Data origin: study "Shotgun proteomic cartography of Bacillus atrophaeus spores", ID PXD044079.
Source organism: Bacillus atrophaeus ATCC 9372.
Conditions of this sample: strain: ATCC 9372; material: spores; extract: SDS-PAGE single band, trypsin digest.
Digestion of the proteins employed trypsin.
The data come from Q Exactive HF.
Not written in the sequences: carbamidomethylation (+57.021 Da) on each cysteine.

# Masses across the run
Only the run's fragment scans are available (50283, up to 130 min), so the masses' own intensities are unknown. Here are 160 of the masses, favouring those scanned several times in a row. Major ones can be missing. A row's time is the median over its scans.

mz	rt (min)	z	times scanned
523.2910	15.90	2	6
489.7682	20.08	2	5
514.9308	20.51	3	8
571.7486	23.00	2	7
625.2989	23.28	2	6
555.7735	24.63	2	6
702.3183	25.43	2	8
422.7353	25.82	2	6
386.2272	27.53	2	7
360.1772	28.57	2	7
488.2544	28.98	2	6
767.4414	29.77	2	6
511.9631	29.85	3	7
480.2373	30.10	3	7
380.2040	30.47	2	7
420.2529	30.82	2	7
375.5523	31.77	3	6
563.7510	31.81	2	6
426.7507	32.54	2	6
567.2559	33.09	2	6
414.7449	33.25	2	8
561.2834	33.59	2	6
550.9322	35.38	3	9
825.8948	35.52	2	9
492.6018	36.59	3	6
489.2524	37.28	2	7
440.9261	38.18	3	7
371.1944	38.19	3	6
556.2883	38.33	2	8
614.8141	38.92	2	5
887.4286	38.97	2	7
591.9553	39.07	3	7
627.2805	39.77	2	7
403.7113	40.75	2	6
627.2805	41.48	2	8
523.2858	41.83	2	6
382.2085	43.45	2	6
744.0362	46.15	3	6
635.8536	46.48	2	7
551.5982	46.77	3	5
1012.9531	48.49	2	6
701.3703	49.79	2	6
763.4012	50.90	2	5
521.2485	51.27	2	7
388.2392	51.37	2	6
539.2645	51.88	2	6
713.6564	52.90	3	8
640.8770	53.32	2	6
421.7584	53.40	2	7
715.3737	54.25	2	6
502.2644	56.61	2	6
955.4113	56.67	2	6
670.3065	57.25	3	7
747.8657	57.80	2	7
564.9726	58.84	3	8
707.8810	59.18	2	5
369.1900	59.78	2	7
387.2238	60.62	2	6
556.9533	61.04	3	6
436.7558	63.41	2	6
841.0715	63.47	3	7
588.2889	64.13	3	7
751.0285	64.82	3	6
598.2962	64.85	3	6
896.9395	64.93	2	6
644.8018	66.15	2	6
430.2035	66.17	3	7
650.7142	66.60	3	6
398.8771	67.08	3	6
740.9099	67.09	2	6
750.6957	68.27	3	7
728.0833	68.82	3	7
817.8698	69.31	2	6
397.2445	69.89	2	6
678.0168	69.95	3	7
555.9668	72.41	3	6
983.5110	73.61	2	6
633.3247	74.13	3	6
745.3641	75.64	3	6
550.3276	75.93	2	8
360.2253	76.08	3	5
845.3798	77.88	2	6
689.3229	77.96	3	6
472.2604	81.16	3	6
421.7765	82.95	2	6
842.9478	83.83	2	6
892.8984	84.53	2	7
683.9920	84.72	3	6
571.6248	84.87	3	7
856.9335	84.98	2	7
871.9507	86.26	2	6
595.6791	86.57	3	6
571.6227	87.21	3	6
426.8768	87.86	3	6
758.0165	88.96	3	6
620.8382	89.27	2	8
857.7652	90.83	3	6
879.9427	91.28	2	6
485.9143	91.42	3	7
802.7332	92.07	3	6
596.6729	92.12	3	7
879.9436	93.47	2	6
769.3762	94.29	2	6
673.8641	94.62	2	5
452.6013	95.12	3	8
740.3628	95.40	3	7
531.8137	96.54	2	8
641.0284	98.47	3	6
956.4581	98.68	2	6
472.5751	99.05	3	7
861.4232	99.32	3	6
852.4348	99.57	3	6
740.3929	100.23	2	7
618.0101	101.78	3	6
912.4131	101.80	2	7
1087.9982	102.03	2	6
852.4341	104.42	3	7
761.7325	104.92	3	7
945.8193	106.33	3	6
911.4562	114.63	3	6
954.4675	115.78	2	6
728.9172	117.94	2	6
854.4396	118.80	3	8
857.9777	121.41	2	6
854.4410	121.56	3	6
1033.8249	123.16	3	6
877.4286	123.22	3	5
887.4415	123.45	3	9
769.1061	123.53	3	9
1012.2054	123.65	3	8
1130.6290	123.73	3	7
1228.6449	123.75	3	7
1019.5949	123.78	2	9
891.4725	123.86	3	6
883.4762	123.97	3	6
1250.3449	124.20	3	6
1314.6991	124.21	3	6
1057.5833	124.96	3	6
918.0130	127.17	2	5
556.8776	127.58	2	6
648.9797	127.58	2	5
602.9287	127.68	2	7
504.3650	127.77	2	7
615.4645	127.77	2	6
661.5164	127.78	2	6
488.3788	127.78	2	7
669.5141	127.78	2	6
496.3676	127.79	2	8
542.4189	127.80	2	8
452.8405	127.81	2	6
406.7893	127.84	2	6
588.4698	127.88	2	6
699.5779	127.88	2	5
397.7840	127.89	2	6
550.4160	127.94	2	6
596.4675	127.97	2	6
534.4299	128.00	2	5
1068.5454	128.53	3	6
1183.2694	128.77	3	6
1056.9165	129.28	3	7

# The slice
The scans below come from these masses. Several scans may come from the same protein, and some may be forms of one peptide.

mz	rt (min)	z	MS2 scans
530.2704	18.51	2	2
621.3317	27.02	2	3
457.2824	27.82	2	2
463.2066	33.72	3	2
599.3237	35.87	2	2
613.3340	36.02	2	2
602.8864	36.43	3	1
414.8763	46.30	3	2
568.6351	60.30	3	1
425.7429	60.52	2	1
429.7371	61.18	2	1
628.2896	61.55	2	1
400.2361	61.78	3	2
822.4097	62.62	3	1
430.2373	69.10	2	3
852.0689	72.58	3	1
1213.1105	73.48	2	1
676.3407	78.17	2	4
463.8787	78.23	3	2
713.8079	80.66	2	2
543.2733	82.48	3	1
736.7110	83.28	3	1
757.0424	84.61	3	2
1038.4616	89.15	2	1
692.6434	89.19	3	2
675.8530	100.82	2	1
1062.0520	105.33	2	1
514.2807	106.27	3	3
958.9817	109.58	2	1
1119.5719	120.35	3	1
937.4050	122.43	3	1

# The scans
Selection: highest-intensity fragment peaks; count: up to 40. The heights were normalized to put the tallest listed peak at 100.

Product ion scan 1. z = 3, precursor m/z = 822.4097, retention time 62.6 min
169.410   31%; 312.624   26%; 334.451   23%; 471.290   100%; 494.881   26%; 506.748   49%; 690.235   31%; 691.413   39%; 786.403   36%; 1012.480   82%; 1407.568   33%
Assigned peaks:
| m/z | ion |
|---|---|
| 471.29 | y4 |
| 506.75 | y9²⁺ |
| 691.41 | b6 |
| 786.40 | y7 |
| 1012.48 | y9 |
Assignment: VEHVILSQTSTEEPEAEDPQVK
Match probability: 0.60
Protein: Long-chain-fatty-acid--CoA ligase (BATR1942_02745, A0ABM5LUA8), if the peptide is right

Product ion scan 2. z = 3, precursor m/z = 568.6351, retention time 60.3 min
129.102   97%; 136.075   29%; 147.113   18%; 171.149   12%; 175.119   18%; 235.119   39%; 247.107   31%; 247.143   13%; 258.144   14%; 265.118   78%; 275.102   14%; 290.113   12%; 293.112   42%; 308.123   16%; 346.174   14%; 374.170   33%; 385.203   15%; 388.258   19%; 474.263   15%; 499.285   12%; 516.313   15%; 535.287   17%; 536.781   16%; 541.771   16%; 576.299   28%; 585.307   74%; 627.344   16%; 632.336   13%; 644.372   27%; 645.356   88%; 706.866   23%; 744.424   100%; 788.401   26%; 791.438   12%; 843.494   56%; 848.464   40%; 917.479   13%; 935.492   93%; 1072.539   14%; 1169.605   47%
Assigned peaks:
| m/z | ion |
|---|---|
| 136.08 | imm. Y |
| 175.12 | y1 |
| 235.12 | internal PH |
| 290.11 | internal YGS-H2O |
| 308.12 | internal YGS |
| 385.20 | b7²⁺ |
| 474.26 | y4 |
| 535.29 | b5 |
| 536.78 | y10²⁺ |
| 576.30 | y11-H2O²⁺ |
| 585.31 | y11²⁺ |
| 627.34 | y6-NH3 |
| 632.34 | b6 |
| 644.37 | y6 |
| 706.87 | y14²⁺ |
| 788.40 | y15²⁺ |
| 791.44 | y7 |
| 848.46 | y8 |
| 917.48 | y9-H2O |
| 935.49 | y9 |
| 1072.54 | y10 |
| 1169.61 | y11 |
Assignment: KYGSVPHSGFGLGLER
Match probability: 0.99
Protein: Asparagine--tRNA ligase (asnC, A0ABN3Z9H5)
Probably co-isolated: EYVVEQLQK (2+, m/z 568.30): y1 147.11, b2 293.11, y3 388.26, y4 516.31, y5 645.36, y6 744.42, y7 843.49

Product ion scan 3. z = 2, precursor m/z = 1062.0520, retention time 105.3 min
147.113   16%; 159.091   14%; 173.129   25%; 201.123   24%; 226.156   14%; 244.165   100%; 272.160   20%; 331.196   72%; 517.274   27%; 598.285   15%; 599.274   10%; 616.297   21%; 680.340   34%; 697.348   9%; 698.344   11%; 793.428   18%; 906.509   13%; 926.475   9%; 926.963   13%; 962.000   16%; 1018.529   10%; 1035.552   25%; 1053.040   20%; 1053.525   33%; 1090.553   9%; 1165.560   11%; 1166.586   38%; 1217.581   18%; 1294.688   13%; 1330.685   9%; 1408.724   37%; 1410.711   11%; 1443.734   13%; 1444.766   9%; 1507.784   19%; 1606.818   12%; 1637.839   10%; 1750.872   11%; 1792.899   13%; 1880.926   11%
Assigned peaks:
| m/z | ion |
|---|---|
| 147.11 | y1 |
| 159.09 | imm. W |
| 173.13 | a2 |
| 201.12 | b2 |
| 226.16 | y2-H2O |
| 244.17 | y2 |
| 272.16 | b3 |
| 331.20 | y3 |
| 517.27 | y4 |
| 598.29 | b6-H2O |
| 599.27 | b6-NH3 |
| 616.30 | b6 |
| 680.34 | y5 |
| 697.35 | b7-H2O |
| 698.34 | b7-NH3 |
| 793.43 | y6 |
| 906.51 | y7 |
| 926.48 | y15²⁺ |
| 962.00 | y16²⁺ |
| 1018.53 | y17²⁺ |
| 1035.55 | y8 |
| 1053.04 | precursor-H2O²⁺ |
| 1053.53 | precursor-NH3²⁺ |
| 1166.59 | y9 |
| 1217.58 | b11 |
| 1294.69 | y10 |
| 1330.69 | b12 |
| 1408.72 | y11 |
| 1443.73 | b13 |
| 1507.78 | y12 |
| 1606.82 | b14 |
| 1750.87 | y14 |
| 1792.90 | b15 |
Assignment: SLATNEVNKMEILYWSPK
Match probability: 0.90
Protein: Thiol oxidation management factor putative acetyltransferase (BATR1942_03385, A0ABN3Z6Q2)

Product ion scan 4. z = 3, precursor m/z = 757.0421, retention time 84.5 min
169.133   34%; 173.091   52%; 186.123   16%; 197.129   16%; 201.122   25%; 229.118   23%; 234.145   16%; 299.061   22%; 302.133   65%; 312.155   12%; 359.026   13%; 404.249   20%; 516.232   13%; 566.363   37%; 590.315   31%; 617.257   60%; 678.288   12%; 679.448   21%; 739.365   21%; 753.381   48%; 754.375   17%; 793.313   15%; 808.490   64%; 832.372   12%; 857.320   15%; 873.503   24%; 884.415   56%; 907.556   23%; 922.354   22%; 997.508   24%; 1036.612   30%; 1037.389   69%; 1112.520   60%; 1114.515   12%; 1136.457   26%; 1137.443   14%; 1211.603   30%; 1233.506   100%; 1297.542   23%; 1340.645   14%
Assigned peaks:
| m/z | ion |
|---|---|
| 312.16 | internal PVD |
| 566.36 | b5 |
| 617.26 | y11²⁺ |
| 678.29 | y6 |
| 679.45 | b6 |
| 793.31 | y7 |
| 808.49 | b7 |
| 907.56 | b8 |
| 922.35 | y8 |
| 1036.61 | b9 |
| 1037.39 | y9 |
| 1136.46 | y10 |
| 1233.51 | y11 |
Assignment: NKPILLEVEPVDEDDADTEK
Match probability: 0.99
Protein: Thiol oxidation management factor putative acetyltransferase (BATR1942_03385, A0ABN3Z6Q2)

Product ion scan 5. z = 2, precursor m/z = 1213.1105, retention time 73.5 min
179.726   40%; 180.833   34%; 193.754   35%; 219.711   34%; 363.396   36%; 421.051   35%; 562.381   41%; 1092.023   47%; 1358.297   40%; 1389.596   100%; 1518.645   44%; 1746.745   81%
Assigned peaks:
| m/z | ion |
|---|---|
| 1092.02 | y19²⁺ |
| 1389.60 | y12 |
| 1518.65 | y13 |
| 1746.75 | y15 |
Assignment: NKPILLEVEPVDEDDADTEKR
Match probability: 0.60
Protein: Thiol oxidation management factor putative acetyltransferase (BATR1942_03385, A0ABN3Z6Q2), if the peptide is right

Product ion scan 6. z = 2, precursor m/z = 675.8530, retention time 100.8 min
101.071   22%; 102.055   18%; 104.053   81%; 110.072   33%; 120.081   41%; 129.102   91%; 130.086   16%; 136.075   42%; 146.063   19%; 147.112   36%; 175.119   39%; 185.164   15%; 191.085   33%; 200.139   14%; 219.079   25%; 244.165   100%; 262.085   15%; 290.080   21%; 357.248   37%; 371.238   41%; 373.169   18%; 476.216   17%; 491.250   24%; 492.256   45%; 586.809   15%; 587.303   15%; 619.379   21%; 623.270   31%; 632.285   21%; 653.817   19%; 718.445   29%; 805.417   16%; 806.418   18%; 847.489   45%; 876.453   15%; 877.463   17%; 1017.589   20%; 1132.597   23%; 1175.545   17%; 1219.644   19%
Assigned peaks: none
Assignment: no reliable match

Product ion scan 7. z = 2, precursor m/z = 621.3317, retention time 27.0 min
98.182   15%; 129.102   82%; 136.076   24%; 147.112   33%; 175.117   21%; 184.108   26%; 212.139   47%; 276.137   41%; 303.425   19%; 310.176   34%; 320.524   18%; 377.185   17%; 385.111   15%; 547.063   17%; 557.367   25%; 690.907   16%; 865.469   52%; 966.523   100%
Assigned peaks:
| m/z | ion |
|---|---|
| 129.10 | y1-H2O |
| 136.08 | imm. Y |
| 147.11 | y1 |
| 212.14 | b2-CH4SO |
| 276.14 | b2 |
| 310.18 | y2 |
| 377.19 | b3 |
| 865.47 | y7 |
| 966.52 | y8 |
Assignment: M(ox)KTTINQVYK
Match probability: 0.90
Protein: Asparagine--tRNA ligase (asnC, A0ABN3Z9H5)

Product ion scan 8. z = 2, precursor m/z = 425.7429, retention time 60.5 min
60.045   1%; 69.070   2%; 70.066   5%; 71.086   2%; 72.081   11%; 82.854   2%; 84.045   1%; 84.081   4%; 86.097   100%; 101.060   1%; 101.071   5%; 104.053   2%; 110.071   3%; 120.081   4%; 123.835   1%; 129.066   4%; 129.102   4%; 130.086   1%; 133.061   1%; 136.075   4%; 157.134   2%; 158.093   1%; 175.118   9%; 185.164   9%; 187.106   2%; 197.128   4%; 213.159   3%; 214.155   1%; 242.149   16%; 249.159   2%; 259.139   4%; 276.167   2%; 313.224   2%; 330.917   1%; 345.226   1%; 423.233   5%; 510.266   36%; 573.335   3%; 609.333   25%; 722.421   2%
Assigned peaks:
| m/z | ion |
|---|---|
| 60.05 | imm. S |
| 72.08 | imm. V |
| 86.10 | imm. L/I |
| 101.07 | a2 |
| 120.08 | imm. F |
| 129.07 | b2 |
| 158.09 | y1-NH3 |
| 175.12 | y1 |
| 185.16 | internal IV-CO |
| 187.11 | internal VS |
| 213.16 | internal IV |
| 214.16 | a3 |
| 242.15 | b3 |
| 259.14 | y2-NH3 |
| 276.17 | y2 |
| 423.23 | y3 |
| 510.27 | y4 |
| 609.33 | y5 |
| 722.42 | y6 |
Assignment: GAIVSFTR
Match probability: 0.99
Protein: NAD(P)-dependent dehydrogenase (BATR1942_02325, A0ABM5LUN3)

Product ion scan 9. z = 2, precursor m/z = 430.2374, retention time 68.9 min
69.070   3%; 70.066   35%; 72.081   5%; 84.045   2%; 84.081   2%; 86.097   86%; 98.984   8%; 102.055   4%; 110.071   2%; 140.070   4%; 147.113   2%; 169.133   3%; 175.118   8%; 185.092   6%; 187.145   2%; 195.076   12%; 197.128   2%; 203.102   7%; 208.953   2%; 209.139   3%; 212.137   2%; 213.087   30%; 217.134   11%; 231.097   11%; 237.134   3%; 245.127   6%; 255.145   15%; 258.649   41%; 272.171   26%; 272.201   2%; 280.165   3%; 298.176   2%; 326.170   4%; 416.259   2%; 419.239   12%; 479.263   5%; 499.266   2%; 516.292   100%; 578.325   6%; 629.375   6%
Assigned peaks:
| m/z | ion |
|---|---|
| 70.07 | imm. P |
| 84.05 | imm. E-H2O |
| 86.10 | imm. L/I |
| 102.06 | a1 |
| 175.12 | y1 |
| 203.10 | a2 |
| 213.09 | b2-H2O |
| 217.13 | internal PF-CO |
| 231.10 | b2 |
| 245.13 | internal PF |
| 255.15 | y2-NH3 |
| 258.65 | y4²⁺ |
| 272.17 | y2 |
| 326.17 | b3-H2O |
| 419.24 | y3 |
| 499.27 | y4-NH3 |
| 516.29 | y4 |
| 629.38 | y5 |
Assignment: ETIPFPR
Match probability: 0.99
Protein: Asparagine--tRNA ligase (asnC, A0ABN3Z9H5)

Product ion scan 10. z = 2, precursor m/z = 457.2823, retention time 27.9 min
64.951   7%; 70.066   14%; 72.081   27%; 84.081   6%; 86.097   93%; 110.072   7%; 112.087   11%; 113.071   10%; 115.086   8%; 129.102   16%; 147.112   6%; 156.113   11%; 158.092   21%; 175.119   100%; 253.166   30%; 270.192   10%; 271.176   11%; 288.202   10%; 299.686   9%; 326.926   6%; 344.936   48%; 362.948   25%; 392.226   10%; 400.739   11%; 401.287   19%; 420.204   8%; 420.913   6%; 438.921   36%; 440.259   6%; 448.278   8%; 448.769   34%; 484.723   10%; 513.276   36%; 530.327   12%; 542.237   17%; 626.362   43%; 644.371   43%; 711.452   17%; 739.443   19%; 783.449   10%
Assigned peaks:
| m/z | ion |
|---|---|
| 86.10 | imm. L/I |
| 112.09 | imm. R-NH3 |
| 158.09 | y1-NH3 |
| 175.12 | y1 |
| 253.17 | b2-NH3 |
| 270.19 | b2 |
| 271.18 | y2-NH3 |
| 288.20 | y2 |
| 392.23 | y6-NH3²⁺ |
| 400.74 | y6²⁺ |
| 401.29 | y3 |
| 448.28 | precursor-H2O²⁺ |
| 448.77 | precursor-NH3²⁺ |
| 513.28 | b4 |
| 530.33 | y4 |
| 626.36 | b5 |
| 644.37 | y5 |
| 711.45 | a6 |
| 739.44 | b6 |
| 783.45 | y6-NH3 |
Assignment: IRNEIIR
Match probability: 0.99
Protein: Asparagine--tRNA ligase (asnC, A0ABN3Z9H5)

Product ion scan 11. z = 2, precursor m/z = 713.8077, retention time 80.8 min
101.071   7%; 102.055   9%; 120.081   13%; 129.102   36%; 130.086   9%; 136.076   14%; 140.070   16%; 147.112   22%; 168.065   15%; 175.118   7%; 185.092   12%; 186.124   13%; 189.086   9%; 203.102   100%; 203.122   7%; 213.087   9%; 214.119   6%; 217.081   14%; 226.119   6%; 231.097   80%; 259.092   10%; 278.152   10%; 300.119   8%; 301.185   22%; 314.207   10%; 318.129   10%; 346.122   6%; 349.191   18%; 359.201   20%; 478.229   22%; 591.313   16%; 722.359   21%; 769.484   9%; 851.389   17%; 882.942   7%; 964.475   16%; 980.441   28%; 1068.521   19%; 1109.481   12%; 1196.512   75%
Assigned peaks:
| m/z | ion |
|---|---|
| 102.06 | imm. E |
| 129.10 | y1-H2O |
| 130.09 | y1-NH3 |
| 147.11 | y1 |
| 189.09 | internal ES-CO |
| 203.10 | a2 |
| 213.09 | b2-H2O |
| 217.08 | internal ES |
| 231.10 | b2 |
| 259.09 | internal EE |
| 278.15 | y2 |
| 300.12 | b3-H2O |
| 318.13 | b3 |
| 346.12 | internal ESE |
| 349.19 | y3 |
| 478.23 | y4 |
| 591.31 | y5 |
| 722.36 | y6 |
| 851.39 | y7 |
| 980.44 | y8 |
| 1109.48 | y9 |
| 1196.51 | y10 |
Assignment: TESEEEMLEAMK
Match probability: 0.99
Protein: Thiol oxidation management factor putative acetyltransferase (BATR1942_03385, A0ABN3Z6Q2)

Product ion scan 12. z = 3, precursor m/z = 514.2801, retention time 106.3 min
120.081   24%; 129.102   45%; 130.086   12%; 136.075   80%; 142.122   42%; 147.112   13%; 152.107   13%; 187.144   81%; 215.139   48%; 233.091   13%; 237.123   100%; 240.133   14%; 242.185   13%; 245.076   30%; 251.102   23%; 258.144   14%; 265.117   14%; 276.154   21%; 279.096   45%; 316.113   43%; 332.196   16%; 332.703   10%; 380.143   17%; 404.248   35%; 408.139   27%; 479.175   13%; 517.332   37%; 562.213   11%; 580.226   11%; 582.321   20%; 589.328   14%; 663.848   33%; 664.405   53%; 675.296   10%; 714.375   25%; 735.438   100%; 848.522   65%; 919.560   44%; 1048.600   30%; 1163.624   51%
Assigned peaks:
| m/z | ion |
|---|---|
| 120.08 | imm. F |
| 129.10 | y1-H2O |
| 130.09 | y1-NH3 |
| 136.08 | imm. Y |
| 147.11 | y1 |
| 187.14 | a2 |
| 215.14 | b2 |
| 237.12 | internal TY-CO |
| 242.19 | internal LK |
| 245.08 | internal DE |
| 251.10 | internal YD-CO |
| 258.14 | y2-H2O |
| 265.12 | internal TY |
| 276.15 | y2 |
| 279.10 | internal YD |
| 316.11 | internal DEA |
| 332.20 | internal LAF |
| 332.70 | y5²⁺ |
| 380.14 | internal TYD |
| 404.25 | y3 |
| 408.14 | internal YDE |
| 479.18 | internal YDEA |
| 517.33 | y4 |
| 582.32 | y10²⁺ |
| 663.85 | y11²⁺ |
| 664.41 | y5 |
| 675.30 | b6-H2O |
| 714.38 | y12²⁺ |
| 735.44 | y6 |
| 848.52 | y7 |
| 919.56 | y8 |
| 1048.60 | y9 |
| 1163.62 | y10 |
Assignment: ITYDEALAFLKEK
Match probability: 0.99
Protein: Asparagine--tRNA ligase (asnC, A0ABN3Z9H5)

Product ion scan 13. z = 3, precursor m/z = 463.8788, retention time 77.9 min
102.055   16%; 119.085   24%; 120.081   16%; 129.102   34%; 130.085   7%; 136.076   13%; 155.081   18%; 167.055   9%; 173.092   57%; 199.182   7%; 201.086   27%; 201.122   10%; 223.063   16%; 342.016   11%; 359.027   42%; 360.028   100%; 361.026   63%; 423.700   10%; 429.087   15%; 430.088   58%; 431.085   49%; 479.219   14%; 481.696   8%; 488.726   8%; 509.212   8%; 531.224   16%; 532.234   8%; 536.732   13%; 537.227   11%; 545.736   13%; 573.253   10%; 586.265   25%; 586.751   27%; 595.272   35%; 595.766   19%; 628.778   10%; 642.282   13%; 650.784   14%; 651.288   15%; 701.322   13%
Assigned peaks: none
Assignment: no peptide assigned

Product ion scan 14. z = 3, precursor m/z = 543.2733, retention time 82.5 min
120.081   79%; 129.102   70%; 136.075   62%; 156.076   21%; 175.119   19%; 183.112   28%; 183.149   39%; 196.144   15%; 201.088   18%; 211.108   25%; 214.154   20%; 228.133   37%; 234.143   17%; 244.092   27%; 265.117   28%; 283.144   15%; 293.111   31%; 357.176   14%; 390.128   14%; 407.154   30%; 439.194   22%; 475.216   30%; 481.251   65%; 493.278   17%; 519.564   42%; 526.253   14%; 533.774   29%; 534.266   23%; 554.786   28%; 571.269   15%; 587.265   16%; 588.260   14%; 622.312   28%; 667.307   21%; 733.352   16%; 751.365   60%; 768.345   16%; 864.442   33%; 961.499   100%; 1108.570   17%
Assigned peaks:
| m/z | ion |
|---|---|
| 120.08 | imm. F |
| 129.10 | y1-H2O |
| 136.08 | imm. Y |
| 211.11 | b2-NH3 |
| 228.13 | b2 |
| 234.14 | y2 |
| 244.09 | internal NE |
| 265.12 | internal EY-CO |
| 293.11 | internal EY |
| 357.18 | b3 |
| 390.13 | internal EEM |
| 407.15 | internal NEY |
| 481.25 | y8²⁺ |
| 493.28 | y4 |
| 554.79 | y9²⁺ |
| 622.31 | y5 |
| 667.31 | b5 |
| 733.35 | y6-H2O |
| 751.37 | y6 |
| 864.44 | y7 |
| 961.50 | y8 |
| 1108.57 | y9 |
Assignment: LNEYFPIEEMKSK
Match probability: 0.99
Protein: Thiol oxidation management factor putative acetyltransferase (BATR1942_03385, A0ABN3Z6Q2)

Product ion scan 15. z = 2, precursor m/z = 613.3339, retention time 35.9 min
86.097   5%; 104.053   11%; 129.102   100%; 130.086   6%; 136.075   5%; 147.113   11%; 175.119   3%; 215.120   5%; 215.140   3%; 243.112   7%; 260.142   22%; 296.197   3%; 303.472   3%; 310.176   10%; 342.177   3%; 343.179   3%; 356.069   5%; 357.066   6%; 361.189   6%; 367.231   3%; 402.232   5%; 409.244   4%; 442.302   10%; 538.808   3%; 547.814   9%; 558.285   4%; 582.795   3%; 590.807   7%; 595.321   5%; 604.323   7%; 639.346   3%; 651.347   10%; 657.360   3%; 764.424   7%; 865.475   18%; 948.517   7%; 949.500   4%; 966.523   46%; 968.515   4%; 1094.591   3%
Against scan 7, this peptide measures about 16.00 Da lighter. Shared peaks include scan 7's y1, y2, y7 and y8. Shifted by that mass: that scan's b2 to 260.14, b3 to 361.19.
Assigned peaks:
| m/z | ion |
|---|---|
| 86.10 | imm. L/I |
| 104.05 | imm. M |
| 129.10 | y1-H2O |
| 130.09 | y1-NH3 |
| 136.08 | imm. Y |
| 147.11 | y1 |
| 215.14 | internal TI |
| 260.14 | b2 |
| 310.18 | y2 |
| 342.18 | internal NQV |
| 343.18 | b3-H2O |
| 361.19 | b3 |
| 409.24 | y3 |
| 538.81 | y9-H2O²⁺ |
| 547.81 | y9²⁺ |
| 604.32 | precursor-H2O²⁺ |
| 651.35 | y5 |
| 764.42 | y6 |
| 865.48 | y7 |
| 948.52 | y8-H2O |
| 949.50 | y8-NH3 |
| 966.52 | y8 |
Assignment: MKTTINQVYK
Match probability: 0.99
Protein: Asparagine--tRNA ligase (asnC, A0ABN3Z9H5)

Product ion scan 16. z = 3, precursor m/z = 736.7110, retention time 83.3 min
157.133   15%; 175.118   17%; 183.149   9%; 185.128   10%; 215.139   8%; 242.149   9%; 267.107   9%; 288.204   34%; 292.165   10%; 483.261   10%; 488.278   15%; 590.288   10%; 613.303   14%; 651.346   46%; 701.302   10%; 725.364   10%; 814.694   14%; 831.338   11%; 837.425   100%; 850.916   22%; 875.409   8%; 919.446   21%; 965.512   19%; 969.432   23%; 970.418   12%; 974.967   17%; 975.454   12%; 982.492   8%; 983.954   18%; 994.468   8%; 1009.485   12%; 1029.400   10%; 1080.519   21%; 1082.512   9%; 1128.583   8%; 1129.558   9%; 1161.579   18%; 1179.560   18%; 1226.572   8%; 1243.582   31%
Assigned peaks:
| m/z | ion |
|---|---|
| 175.12 | y1 |
| 267.11 | internal EH |
| 288.20 | y2 |
| 292.17 | internal YK |
| 483.26 | y7²⁺ |
| 488.28 | y4 |
| 613.30 | b11-H2O²⁺ |
| 651.35 | y5 |
| 837.43 | y6 |
| 850.92 | y14²⁺ |
| 919.45 | y15²⁺ |
| 965.51 | y7 |
| 974.97 | y16-H2O²⁺ |
| 975.45 | y16-NH3²⁺ |
| 983.95 | y16²⁺ |
| 1009.49 | b9 |
| 1080.52 | b10 |
| 1128.58 | y8 |
| 1226.57 | b11-NH3 |
| 1243.58 | b11 |
Assignment: LKEHGLESDAYKWYAELR
Match probability: 0.99
Protein: Asparagine--tRNA ligase (asnC, A0ABN3Z9H5)

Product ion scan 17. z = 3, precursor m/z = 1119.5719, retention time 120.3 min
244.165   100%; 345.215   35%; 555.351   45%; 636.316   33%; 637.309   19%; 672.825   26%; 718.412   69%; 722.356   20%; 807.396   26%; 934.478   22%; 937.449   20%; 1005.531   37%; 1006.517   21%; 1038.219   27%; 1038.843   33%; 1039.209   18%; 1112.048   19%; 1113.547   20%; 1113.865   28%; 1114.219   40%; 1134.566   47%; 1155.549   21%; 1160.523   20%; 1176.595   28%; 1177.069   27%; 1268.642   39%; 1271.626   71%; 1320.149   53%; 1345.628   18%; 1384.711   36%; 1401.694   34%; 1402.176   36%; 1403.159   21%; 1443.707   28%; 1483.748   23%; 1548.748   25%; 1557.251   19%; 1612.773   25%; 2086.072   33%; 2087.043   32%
Assigned peaks:
| m/z | ion |
|---|---|
| 244.17 | y2 |
| 345.22 | y3 |
| 555.35 | y5 |
| 636.32 | y11²⁺ |
| 637.31 | b11²⁺ |
| 672.83 | b12²⁺ |
| 718.41 | y6 |
| 722.36 | b13²⁺ |
| 807.40 | b15-H2O²⁺ |
| 934.48 | y8 |
| 937.45 | b17²⁺ |
| 1005.53 | y9 |
| 1112.05 | b20²⁺ |
| 1113.55 | precursor-H2O³⁺ |
| 1134.57 | y10 |
| 1160.52 | b10 |
| 1176.60 | b21²⁺ |
| 1271.63 | y11 |
| 1320.15 | b24²⁺ |
| 1384.71 | y12 |
| 1401.69 | b25²⁺ |
| 1443.71 | b13 |
| 1548.75 | b28-NH3²⁺ |
| 1557.25 | b28²⁺ |
| 2086.07 | b19 |
Assignment: EDERSPLGFELAVTSIEVIHEATDYPITPK
Match probability: 0.90
Protein: Asparagine--tRNA ligase (asnC, A0ABN3Z9H5)

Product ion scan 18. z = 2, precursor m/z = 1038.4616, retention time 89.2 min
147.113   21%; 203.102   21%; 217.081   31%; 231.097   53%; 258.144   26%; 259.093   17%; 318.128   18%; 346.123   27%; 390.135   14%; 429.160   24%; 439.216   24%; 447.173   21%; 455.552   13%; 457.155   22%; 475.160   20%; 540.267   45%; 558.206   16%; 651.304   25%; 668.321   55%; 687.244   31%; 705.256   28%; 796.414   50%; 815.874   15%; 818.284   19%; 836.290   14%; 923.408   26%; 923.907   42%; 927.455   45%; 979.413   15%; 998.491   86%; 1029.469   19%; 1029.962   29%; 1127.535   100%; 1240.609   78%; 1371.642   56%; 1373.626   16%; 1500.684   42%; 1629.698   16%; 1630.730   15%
Relative to scan 11, the neutral mass is about 649.31 Da heavier. The peaks in common include scan 11's b2, b3 and y1. Shifted by that mass: that scan's y2 to 927.46 (y7 here), y3 to 998.49 (y8 here), y4 to 1127.54 (y9 here), y5 to 1240.61 (y10 here), y6 to 1371.64 (y11 here).
Assigned peaks:
| m/z | ion |
|---|---|
| 147.11 | y1 |
| 203.10 | a2 |
| 217.08 | internal ES |
| 231.10 | b2 |
| 258.14 | y2-H2O |
| 259.09 | internal EE |
| 318.13 | b3 |
| 346.12 | internal ESE |
| 429.16 | b4-H2O |
| 439.22 | y3 |
| 447.17 | b4 |
| 540.27 | y4 |
| 558.21 | b5-H2O |
| 651.30 | y5-NH3 |
| 668.32 | y5 |
| 687.24 | b6-H2O |
| 705.26 | b6 |
| 796.41 | y6 |
| 818.28 | b7-H2O |
| 836.29 | b7 |
| 923.41 | y15²⁺ |
| 923.91 | y15²⁺+i |
| 927.46 | y7 |
| 979.41 | y16-NH3²⁺ |
| 998.49 | y8 |
| 1029.47 | precursor-H2O²⁺ |
| 1029.96 | precursor-NH3²⁺ |
| 1127.54 | y9 |
| 1240.61 | y10 |
| 1371.64 | y11 |
| 1500.68 | y12 |
Assignment: TESEEEMLEAMKQTYEK
Match probability: 0.99
Protein: Thiol oxidation management factor putative acetyltransferase (BATR1942_03385, A0ABN3Z6Q2)

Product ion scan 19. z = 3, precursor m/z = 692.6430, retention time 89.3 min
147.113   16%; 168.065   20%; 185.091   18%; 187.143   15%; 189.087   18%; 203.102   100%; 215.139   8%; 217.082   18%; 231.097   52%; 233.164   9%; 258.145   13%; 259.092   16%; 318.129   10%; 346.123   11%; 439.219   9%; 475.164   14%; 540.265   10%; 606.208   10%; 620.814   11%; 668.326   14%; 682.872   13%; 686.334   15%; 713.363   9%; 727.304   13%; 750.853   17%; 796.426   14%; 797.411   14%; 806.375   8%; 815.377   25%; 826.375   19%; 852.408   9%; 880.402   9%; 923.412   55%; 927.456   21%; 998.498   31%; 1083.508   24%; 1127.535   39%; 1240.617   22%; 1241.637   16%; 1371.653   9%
The same neutral mass as scan 18, in a different charge state and at about the same time. Shared peaks include that scan's y5, y6, y7, y8, y9, y10, y11 and y15²⁺.
Assigned peaks:
| m/z | ion |
|---|---|
| 147.11 | y1 |
| 189.09 | internal ES-CO |
| 203.10 | a2 |
| 217.08 | internal ES |
| 231.10 | b2 |
| 258.15 | y2-H2O |
| 259.09 | internal EE |
| 318.13 | b3 |
| 346.12 | internal ESE |
| 439.22 | y3 |
| 475.16 | internal ESEE |
| 540.27 | y4 |
| 620.81 | y10²⁺ |
| 668.33 | y5 |
| 686.33 | y11²⁺ |
| 750.85 | y12²⁺ |
| 796.43 | y6 |
| 806.38 | y13-H2O²⁺ |
| 815.38 | y13²⁺ |
| 923.41 | y15²⁺ |
| 927.46 | y7 |
| 998.50 | y8 |
| 1127.54 | y9 |
| 1240.62 | y10 |
| 1371.65 | y11 |
Assignment: TESEEEMLEAMKQTYEK
Match probability: 0.99
Protein: Thiol oxidation management factor putative acetyltransferase (BATR1942_03385, A0ABN3Z6Q2)

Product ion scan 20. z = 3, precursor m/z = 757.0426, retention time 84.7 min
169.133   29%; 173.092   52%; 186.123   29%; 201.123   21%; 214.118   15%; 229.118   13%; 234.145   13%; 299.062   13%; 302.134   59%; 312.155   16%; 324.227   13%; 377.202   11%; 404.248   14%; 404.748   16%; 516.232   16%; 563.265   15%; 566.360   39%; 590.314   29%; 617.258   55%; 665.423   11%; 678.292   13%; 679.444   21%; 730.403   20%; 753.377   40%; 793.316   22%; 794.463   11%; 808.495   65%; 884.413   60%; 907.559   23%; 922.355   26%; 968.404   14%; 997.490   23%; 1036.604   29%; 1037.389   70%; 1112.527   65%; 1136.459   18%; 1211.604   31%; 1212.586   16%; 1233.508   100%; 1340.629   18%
The same precursor as scan 4 and at about the same time. Shared peaks include scan 4's b9, y6, y7, y8, y9, y10, y11 and y11²⁺.
Assigned peaks:
| m/z | ion |
|---|---|
| 201.12 | internal EV-CO |
| 229.12 | internal EV |
| 312.16 | internal PVD |
| 324.23 | internal PIL |
| 377.20 | y3 |
| 404.75 | b7²⁺ |
| 563.27 | y5 |
| 566.36 | b5 |
| 617.26 | y11²⁺ |
| 665.42 | internal PILLEV |
| 678.29 | y6 |
| 679.44 | b6 |
| 793.32 | y7 |
| 808.50 | b7 |
| 907.56 | b8 |
| 922.36 | y8 |
| 997.49 | b18²⁺ |
| 1036.60 | b9 |
| 1037.39 | y9 |
| 1136.46 | y10 |
| 1233.51 | y11 |
Assignment: NKPILLEVEPVDEDDADTEK
Match probability: 0.99
Protein: Thiol oxidation management factor putative acetyltransferase (BATR1942_03385, A0ABN3Z6Q2)

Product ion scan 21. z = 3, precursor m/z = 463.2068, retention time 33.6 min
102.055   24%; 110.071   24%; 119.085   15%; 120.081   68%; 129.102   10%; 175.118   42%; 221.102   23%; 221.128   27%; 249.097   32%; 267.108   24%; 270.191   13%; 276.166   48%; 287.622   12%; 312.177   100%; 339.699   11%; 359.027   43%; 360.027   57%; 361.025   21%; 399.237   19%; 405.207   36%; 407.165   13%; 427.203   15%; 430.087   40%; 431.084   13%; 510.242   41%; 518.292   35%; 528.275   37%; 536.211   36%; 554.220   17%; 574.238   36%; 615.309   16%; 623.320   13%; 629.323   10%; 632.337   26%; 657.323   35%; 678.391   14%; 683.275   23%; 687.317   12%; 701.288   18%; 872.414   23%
Assigned peaks:
| m/z | ion |
|---|---|
| 102.06 | a1 |
| 110.07 | imm. H |
| 120.08 | imm. F |
| 175.12 | y1 |
| 249.10 | b2-H2O |
| 267.11 | b2 |
| 287.62 | y4²⁺ |
| 312.18 | y2 |
| 407.17 | b4-H2O |
| 427.20 | y3 |
| 510.24 | y4-CH4SO |
| 536.21 | b5-H2O |
| 554.22 | b5 |
| 574.24 | y4 |
| 623.32 | y5-CH4SO |
| 683.28 | b6-H2O |
| 687.32 | y5 |
| 701.29 | b6 |
Assignment: EHGTEFLM(ox)DHR
Match probability: 0.99
Protein: Asparagine--tRNA ligase (asnC, A0ABN3Z9H5)
Probably co-isolated: RIEEETNLETR (3+, m/z 463.90): b2 270.19, y2 276.17, b3 399.24, y3 405.21, y4 518.29, b4 528.28, y5 632.34, b7 872.41

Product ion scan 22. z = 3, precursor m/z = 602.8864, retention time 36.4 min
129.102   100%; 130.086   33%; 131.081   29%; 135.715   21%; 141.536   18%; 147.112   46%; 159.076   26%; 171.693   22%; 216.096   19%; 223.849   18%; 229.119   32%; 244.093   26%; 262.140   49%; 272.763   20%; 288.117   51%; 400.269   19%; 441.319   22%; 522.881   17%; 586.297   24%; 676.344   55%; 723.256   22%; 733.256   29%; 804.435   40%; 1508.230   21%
Assigned peaks: none
Assignment: no confident match

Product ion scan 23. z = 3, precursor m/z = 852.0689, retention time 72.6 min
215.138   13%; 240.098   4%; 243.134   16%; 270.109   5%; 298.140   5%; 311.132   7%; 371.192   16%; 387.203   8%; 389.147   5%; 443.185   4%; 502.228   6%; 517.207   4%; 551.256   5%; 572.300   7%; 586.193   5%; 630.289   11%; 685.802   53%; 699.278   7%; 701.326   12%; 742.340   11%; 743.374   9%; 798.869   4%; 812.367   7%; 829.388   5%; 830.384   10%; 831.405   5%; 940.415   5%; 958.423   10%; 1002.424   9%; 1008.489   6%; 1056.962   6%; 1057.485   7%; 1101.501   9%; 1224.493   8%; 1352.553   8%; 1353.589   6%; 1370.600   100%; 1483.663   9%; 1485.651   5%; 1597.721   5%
Assigned peaks:
| m/z | ion |
|---|---|
| 215.14 | a2 |
| 243.13 | b2 |
| 270.11 | internal PGD |
| 371.19 | b3 |
| 387.20 | internal CLL |
| 389.15 | internal DCL |
| 502.23 | internal DCLL |
| 551.26 | y9²⁺ |
| 572.30 | y4 |
| 685.80 | y12²⁺ |
| 701.33 | y5 |
| 742.34 | y13²⁺ |
| 812.37 | y6-H2O |
| 830.38 | y6 |
| 940.42 | b9-H2O |
| 958.42 | b9 |
| 1002.42 | y8 |
| 1101.50 | y9 |
| 1353.59 | y12-NH3 |
| 1370.60 | y12 |
| 1483.66 | y13 |
Assignment: IEQAGADCLLIPGDVGDEEHCKK
Match probability: 0.90
Protein: NAD(P)-dependent dehydrogenase (BATR1942_02325, A0ABM5LUN3)

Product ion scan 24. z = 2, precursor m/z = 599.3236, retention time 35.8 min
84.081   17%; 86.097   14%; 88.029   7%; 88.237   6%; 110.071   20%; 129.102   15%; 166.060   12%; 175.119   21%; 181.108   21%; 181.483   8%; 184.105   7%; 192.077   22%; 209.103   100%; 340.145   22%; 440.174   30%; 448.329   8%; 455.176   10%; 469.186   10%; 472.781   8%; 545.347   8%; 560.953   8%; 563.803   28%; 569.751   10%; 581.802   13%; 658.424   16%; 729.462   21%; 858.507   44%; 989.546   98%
Assigned peaks:
| m/z | ion |
|---|---|
| 84.08 | imm. K-NH3 |
| 86.10 | imm. L/I |
| 110.07 | imm. H |
| 175.12 | y1 |
| 181.11 | a2 |
| 209.10 | b2 |
| 340.15 | b3 |
| 469.19 | b4 |
| 545.35 | y4 |
| 563.80 | y9²⁺ |
| 658.42 | y5 |
| 729.46 | y6 |
| 858.51 | y7 |
| 989.55 | y8 |
Assignment: AHMEALLKER
Match probability: 0.99
Protein: Thiol oxidation management factor putative acetyltransferase (BATR1942_03385, A0ABN3Z6Q2)

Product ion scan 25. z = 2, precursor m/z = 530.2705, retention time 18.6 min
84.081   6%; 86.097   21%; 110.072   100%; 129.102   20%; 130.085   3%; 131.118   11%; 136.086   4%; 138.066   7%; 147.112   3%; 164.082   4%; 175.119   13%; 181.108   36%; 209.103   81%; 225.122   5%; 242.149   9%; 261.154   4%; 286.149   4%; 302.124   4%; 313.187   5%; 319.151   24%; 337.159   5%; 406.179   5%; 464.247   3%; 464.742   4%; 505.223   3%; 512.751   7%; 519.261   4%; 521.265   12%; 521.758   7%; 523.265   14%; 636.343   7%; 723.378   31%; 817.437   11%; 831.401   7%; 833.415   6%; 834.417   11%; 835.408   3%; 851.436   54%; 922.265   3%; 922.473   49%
Assigned peaks:
| m/z | ion |
|---|---|
| 86.10 | imm. L/I |
| 110.07 | imm. H |
| 175.12 | y1 |
| 181.11 | a2 |
| 209.10 | b2 |
| 286.15 | y2-NH3 |
| 319.15 | b3-H2O |
| 337.16 | b3 |
| 406.18 | b4-H2O |
| 521.27 | precursor-H2O²⁺ |
| 521.76 | precursor-NH3²⁺ |
| 523.27 | y4 |
| 636.34 | y5 |
| 723.38 | y6 |
| 834.42 | y7-NH3 |
| 851.44 | y7 |
| 922.47 | y8 |
Assignment: HAQSIGYQR
Match probability: 0.99
Protein: Thiol oxidation management factor putative acetyltransferase (BATR1942_03385, A0ABN3Z6Q2)

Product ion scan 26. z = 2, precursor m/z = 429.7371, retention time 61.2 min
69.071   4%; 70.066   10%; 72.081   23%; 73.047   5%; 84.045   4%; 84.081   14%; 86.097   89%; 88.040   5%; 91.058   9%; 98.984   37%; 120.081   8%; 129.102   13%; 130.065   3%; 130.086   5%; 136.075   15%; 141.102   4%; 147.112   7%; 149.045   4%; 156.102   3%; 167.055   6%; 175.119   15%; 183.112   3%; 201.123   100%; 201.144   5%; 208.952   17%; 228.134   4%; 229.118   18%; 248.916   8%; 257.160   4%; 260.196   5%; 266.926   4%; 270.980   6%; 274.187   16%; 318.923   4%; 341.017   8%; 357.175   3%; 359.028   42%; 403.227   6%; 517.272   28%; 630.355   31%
Assigned peaks:
| m/z | ion |
|---|---|
| 72.08 | imm. V |
| 84.05 | imm. E-H2O |
| 86.10 | imm. L/I |
| 88.04 | a1 |
| 175.12 | y1 |
| 201.12 | a2 |
| 228.13 | internal IN |
| 229.12 | b2 |
| 257.16 | y2-NH3 |
| 274.19 | y2 |
| 357.18 | internal INE |
| 403.23 | y3 |
| 517.27 | y4 |
| 630.36 | y5 |
Assignment: DIINEVR
Match probability: 0.90
Other possibilities: DIIENVR, probability 0.10
Protein: Hydroxyethylthiazole kinase (thiM, A0ABM5M2T7)

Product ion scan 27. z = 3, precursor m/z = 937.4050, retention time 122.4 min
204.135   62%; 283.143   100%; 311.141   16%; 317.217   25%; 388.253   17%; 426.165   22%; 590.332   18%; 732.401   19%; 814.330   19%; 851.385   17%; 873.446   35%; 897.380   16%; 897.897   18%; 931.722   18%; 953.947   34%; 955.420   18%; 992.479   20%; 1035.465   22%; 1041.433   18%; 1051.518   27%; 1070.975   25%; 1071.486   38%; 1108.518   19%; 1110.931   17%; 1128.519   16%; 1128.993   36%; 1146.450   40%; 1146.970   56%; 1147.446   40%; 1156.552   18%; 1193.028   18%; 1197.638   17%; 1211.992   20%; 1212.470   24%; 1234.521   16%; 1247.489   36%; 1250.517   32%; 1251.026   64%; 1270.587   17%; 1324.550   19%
Assigned peaks:
| m/z | ion |
|---|---|
| 204.14 | y2 |
| 283.14 | a2 |
| 311.14 | b2 |
| 317.22 | y3 |
| 388.25 | y4 |
| 426.17 | b3 |
| 590.33 | y6 |
| 732.40 | y8 |
| 897.38 | y17²⁺ |
| 931.72 | precursor-NH3³⁺ |
| 953.95 | y18²⁺ |
| 1035.47 | y19²⁺ |
| 1070.98 | y20²⁺ |
| 1071.49 | y20²⁺+i |
| 1128.52 | y21²⁺ |
| 1193.03 | y22²⁺ |
| 1250.52 | y23²⁺ |
| 1251.03 | y23²⁺+i |
Assignment: YFDEDAYLSQSGQLYMEAAAMALGK, carrying a calcium ion in place of two protons (+37.947 Da) at an undetermined site
Match probability: 0.90
Protein: Asparagine--tRNA ligase (asnC, A0ABN3Z9H5)

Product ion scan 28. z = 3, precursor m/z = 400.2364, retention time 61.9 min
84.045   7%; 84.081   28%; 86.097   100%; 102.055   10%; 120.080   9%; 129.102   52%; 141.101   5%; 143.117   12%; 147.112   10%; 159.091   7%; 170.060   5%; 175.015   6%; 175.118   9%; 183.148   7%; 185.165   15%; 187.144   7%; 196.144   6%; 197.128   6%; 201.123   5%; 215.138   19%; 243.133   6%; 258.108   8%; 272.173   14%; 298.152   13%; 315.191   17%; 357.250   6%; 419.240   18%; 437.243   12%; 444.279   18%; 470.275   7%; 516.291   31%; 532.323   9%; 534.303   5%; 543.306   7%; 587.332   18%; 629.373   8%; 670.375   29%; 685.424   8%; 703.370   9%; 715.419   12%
Assigned peaks:
| m/z | ion |
|---|---|
| 84.05 | imm. E-H2O |
| 84.08 | imm. K-NH3 |
| 86.10 | imm. L/I |
| 102.06 | imm. E |
| 120.08 | imm. F |
| 175.12 | y1 |
| 215.14 | a2 |
| 243.13 | b2 |
| 258.11 | internal EQ |
| 272.17 | y2 |
| 419.24 | y3 |
| 470.28 | y8-NH3²⁺ |
| 516.29 | y4 |
| 534.30 | y9-H2O²⁺ |
| 543.31 | y9²⁺ |
| 587.33 | y5 |
| 715.42 | y6 |
Assignment: LEQIKAPFPR
Match probability: 0.99
Protein: Asparagine--tRNA ligase (asnC, A0ABN3Z9H5)

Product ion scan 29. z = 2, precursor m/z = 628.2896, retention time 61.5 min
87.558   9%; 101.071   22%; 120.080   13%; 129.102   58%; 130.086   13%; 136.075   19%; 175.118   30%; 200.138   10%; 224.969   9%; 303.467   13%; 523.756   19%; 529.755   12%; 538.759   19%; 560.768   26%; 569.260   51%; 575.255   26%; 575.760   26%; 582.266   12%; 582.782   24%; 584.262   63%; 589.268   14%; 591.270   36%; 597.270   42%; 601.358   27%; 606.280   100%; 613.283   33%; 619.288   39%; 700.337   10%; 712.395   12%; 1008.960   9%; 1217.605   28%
Assigned peaks: none
Assignment: unidentified

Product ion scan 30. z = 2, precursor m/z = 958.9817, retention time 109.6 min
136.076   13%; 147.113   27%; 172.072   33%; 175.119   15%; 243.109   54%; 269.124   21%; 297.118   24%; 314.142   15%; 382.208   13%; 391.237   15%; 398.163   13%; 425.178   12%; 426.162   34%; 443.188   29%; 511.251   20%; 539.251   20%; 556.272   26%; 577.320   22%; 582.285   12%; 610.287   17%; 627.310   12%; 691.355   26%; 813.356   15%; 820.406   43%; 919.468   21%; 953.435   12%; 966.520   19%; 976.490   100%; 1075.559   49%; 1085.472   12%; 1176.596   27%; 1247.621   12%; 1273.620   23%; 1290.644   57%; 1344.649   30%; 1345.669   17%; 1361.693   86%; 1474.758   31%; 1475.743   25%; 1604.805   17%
Assigned peaks:
| m/z | ion |
|---|---|
| 147.11 | y1 |
| 172.07 | b2 |
| 243.11 | b3 |
| 297.12 | b4-NH3 |
| 314.14 | b4 |
| 391.24 | y3 |
| 425.18 | b5-H2O |
| 426.16 | b5-NH3 |
| 443.19 | b5 |
| 539.25 | b6-NH3 |
| 556.27 | b6 |
| 577.32 | y4 |
| 610.29 | b7-NH3 |
| 627.31 | b7 |
| 691.36 | y5 |
| 820.41 | y6 |
| 919.47 | y7 |
| 976.49 | y8 |
| 1075.56 | y9 |
| 1176.60 | y10 |
| 1273.62 | y11-NH3 |
| 1290.64 | y11 |
| 1344.65 | y12-NH3 |
| 1361.69 | y12 |
| 1474.76 | y13 |
Assignment: GNAAEIANTVGVENWMIK
Match probability: 0.99
Protein: Hydroxyethylthiazole kinase (thiM, A0ABM5M2T7)

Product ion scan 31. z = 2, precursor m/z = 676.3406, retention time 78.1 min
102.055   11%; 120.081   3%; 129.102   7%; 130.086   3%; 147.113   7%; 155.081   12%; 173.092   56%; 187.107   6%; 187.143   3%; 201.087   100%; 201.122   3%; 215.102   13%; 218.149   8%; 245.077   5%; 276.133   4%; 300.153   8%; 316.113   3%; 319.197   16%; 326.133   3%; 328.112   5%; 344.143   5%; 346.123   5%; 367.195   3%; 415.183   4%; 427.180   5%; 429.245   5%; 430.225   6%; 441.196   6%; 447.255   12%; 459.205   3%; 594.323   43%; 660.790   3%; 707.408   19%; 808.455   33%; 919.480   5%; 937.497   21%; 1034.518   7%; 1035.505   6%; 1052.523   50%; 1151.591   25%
Assigned peaks:
| m/z | ion |
|---|---|
| 102.06 | imm. E |
| 120.08 | imm. F |
| 129.10 | y1-H2O |
| 130.09 | y1-NH3 |
| 147.11 | y1 |
| 173.09 | a2 |
| 187.11 | internal VD-CO |
| 201.09 | b2 |
| 201.12 | y2-NH3 |
| 215.10 | internal VD |
| 218.15 | y2 |
| 245.08 | internal DE |
| 276.13 | internal FQ |
| 300.15 | b3 |
| 319.20 | y3 |
| 326.13 | internal EVD-H2O |
| 328.11 | internal DET-H2O |
| 344.14 | internal EVD |
| 346.12 | internal DET |
| 415.18 | b4 |
| 429.25 | y4-H2O |
| 430.23 | y4-NH3 |
| 447.26 | y4 |
| 459.21 | internal DETI |
| 594.32 | y5 |
| 707.41 | y6 |
| 808.46 | y7 |
| 919.48 | y8-H2O |
| 937.50 | y8 |
| 1034.52 | y9-H2O |
| 1035.51 | y9-NH3 |
| 1052.52 | y9 |
| 1151.59 | y10 |
Assignment: AEVDETIFQTAK
Match probability: 0.99
Protein: Asparagine--tRNA ligase (asnC, A0ABN3Z9H5)

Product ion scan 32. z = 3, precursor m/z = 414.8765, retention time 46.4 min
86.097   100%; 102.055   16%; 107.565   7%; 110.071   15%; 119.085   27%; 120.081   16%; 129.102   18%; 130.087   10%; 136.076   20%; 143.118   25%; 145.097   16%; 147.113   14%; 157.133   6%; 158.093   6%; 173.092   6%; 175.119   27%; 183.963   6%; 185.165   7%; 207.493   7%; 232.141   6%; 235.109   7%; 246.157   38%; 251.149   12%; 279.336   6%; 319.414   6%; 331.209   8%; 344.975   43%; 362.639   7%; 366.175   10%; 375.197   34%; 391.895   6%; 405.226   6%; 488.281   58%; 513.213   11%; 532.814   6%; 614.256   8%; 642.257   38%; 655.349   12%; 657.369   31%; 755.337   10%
Assigned peaks:
| m/z | ion |
|---|---|
| 86.10 | imm. L/I |
| 102.06 | imm. E |
| 110.07 | imm. H |
| 158.09 | y1-NH3 |
| 175.12 | y1 |
| 246.16 | y2 |
| 251.15 | b2 |
| 366.18 | b3 |
| 375.20 | y3 |
| 488.28 | y4 |
| 513.21 | b4 |
| 614.26 | a5 |
| 642.26 | b5 |
| 755.34 | b6 |
Assignment: IHDM(ox)ELLEAR
Match probability: 0.99
Protein: Asparagine--tRNA ligase (asnC, A0ABN3Z9H5)

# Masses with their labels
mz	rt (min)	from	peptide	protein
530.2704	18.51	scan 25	HAQSIGYQR	Thiol oxidation management factor putative acetyltransferase (A0ABN3Z6Q2)
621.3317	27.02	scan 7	M(ox)KTTINQVYK	asnC
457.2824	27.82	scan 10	IRNEIIR	asnC
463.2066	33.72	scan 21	EHGTEFLM(ox)DHR	asnC
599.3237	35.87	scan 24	AHMEALLKER	Thiol oxidation management factor putative acetyltransferase (A0ABN3Z6Q2)
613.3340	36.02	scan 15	MKTTINQVYK	asnC
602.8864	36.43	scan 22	unknown	-
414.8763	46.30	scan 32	IHDM(ox)ELLEAR	asnC
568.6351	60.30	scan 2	KYGSVPHSGFGLGLER	asnC
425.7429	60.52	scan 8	GAIVSFTR	NAD(P)-dependent dehydrogenase (A0ABM5LUN3)
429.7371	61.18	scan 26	DIINEVR	thiM
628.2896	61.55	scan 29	unknown	-
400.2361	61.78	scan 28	LEQIKAPFPR	asnC
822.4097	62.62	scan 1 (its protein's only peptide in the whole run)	VEHVILSQTSTEEPEAEDPQVK (uncertain)	Long-chain-fatty-acid--CoA ligase (A0ABM5LUA8), if the peptide is right (rests on one peptide)
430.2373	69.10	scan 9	ETIPFPR	asnC
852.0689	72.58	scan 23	IEQAGADCLLIPGDVGDEEHCKK	NAD(P)-dependent dehydrogenase (A0ABM5LUN3)
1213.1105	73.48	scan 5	NKPILLEVEPVDEDDADTEKR (uncertain)	Thiol oxidation management factor putative acetyltransferase (A0ABN3Z6Q2), if the peptide is right
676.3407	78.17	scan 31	AEVDETIFQTAK	asnC
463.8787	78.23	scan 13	unknown	-
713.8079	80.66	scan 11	TESEEEMLEAMK	Thiol oxidation management factor putative acetyltransferase (A0ABN3Z6Q2)
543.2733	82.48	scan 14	LNEYFPIEEMKSK	Thiol oxidation management factor putative acetyltransferase (A0ABN3Z6Q2)
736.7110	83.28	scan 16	LKEHGLESDAYKWYAELR	asnC
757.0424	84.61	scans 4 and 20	NKPILLEVEPVDEDDADTEK	Thiol oxidation management factor putative acetyltransferase (A0ABN3Z6Q2)
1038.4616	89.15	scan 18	TESEEEMLEAMKQTYEK	Thiol oxidation management factor putative acetyltransferase (A0ABN3Z6Q2)
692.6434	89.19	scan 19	TESEEEMLEAMKQTYEK	Thiol oxidation management factor putative acetyltransferase (A0ABN3Z6Q2)
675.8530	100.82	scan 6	unknown	-
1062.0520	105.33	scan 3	SLATNEVNKMEILYWSPK	Thiol oxidation management factor putative acetyltransferase (A0ABN3Z6Q2)
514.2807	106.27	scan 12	ITYDEALAFLKEK	asnC
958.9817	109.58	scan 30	GNAAEIANTVGVENWMIK	thiM
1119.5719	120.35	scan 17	EDERSPLGFELAVTSIEVIHEATDYPITPK	asnC
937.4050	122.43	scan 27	YFDEDAYLSQSGQLYMEAAAMALGK, carrying a calcium ion in place of two protons (+37.947 Da) at an undetermined site	asnC

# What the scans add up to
- Scans 2, 7, 9, 10, 12, 15, 16, 17, 21, 27, 28, 31 and 32: 12 peptides of Asparagine--tRNA ligase (asnC, A0ABN3Z9H5). These scans cover residues 1-10, 50-61, 77-117, 132-138, 173-197, 267-289, 361-404 and 417-423 of its 430 residues.
- Scans 3, 4, 11, 14, 18, 19, 20, 24 and 25: 7 peptides of Thiol oxidation management factor putative acetyltransferase (BATR1942_03385, A0ABN3Z6Q2). These scans cover residues 7-29, 80-99, 111-119 and 121-155 of its 192 residues. Scan 5 may belong here too.
- Scans 8 and 23: 2 peptides of NAD(P)-dependent dehydrogenase (BATR1942_02325, A0ABM5LUN3). These scans cover residues 90-112 and 199-206 of its 289 residues.
- Scans 26 and 30: 2 peptides of Hydroxyethylthiazole kinase (thiM, A0ABM5M2T7). These scans cover residues 110-116 and 122-139 of its 271 residues.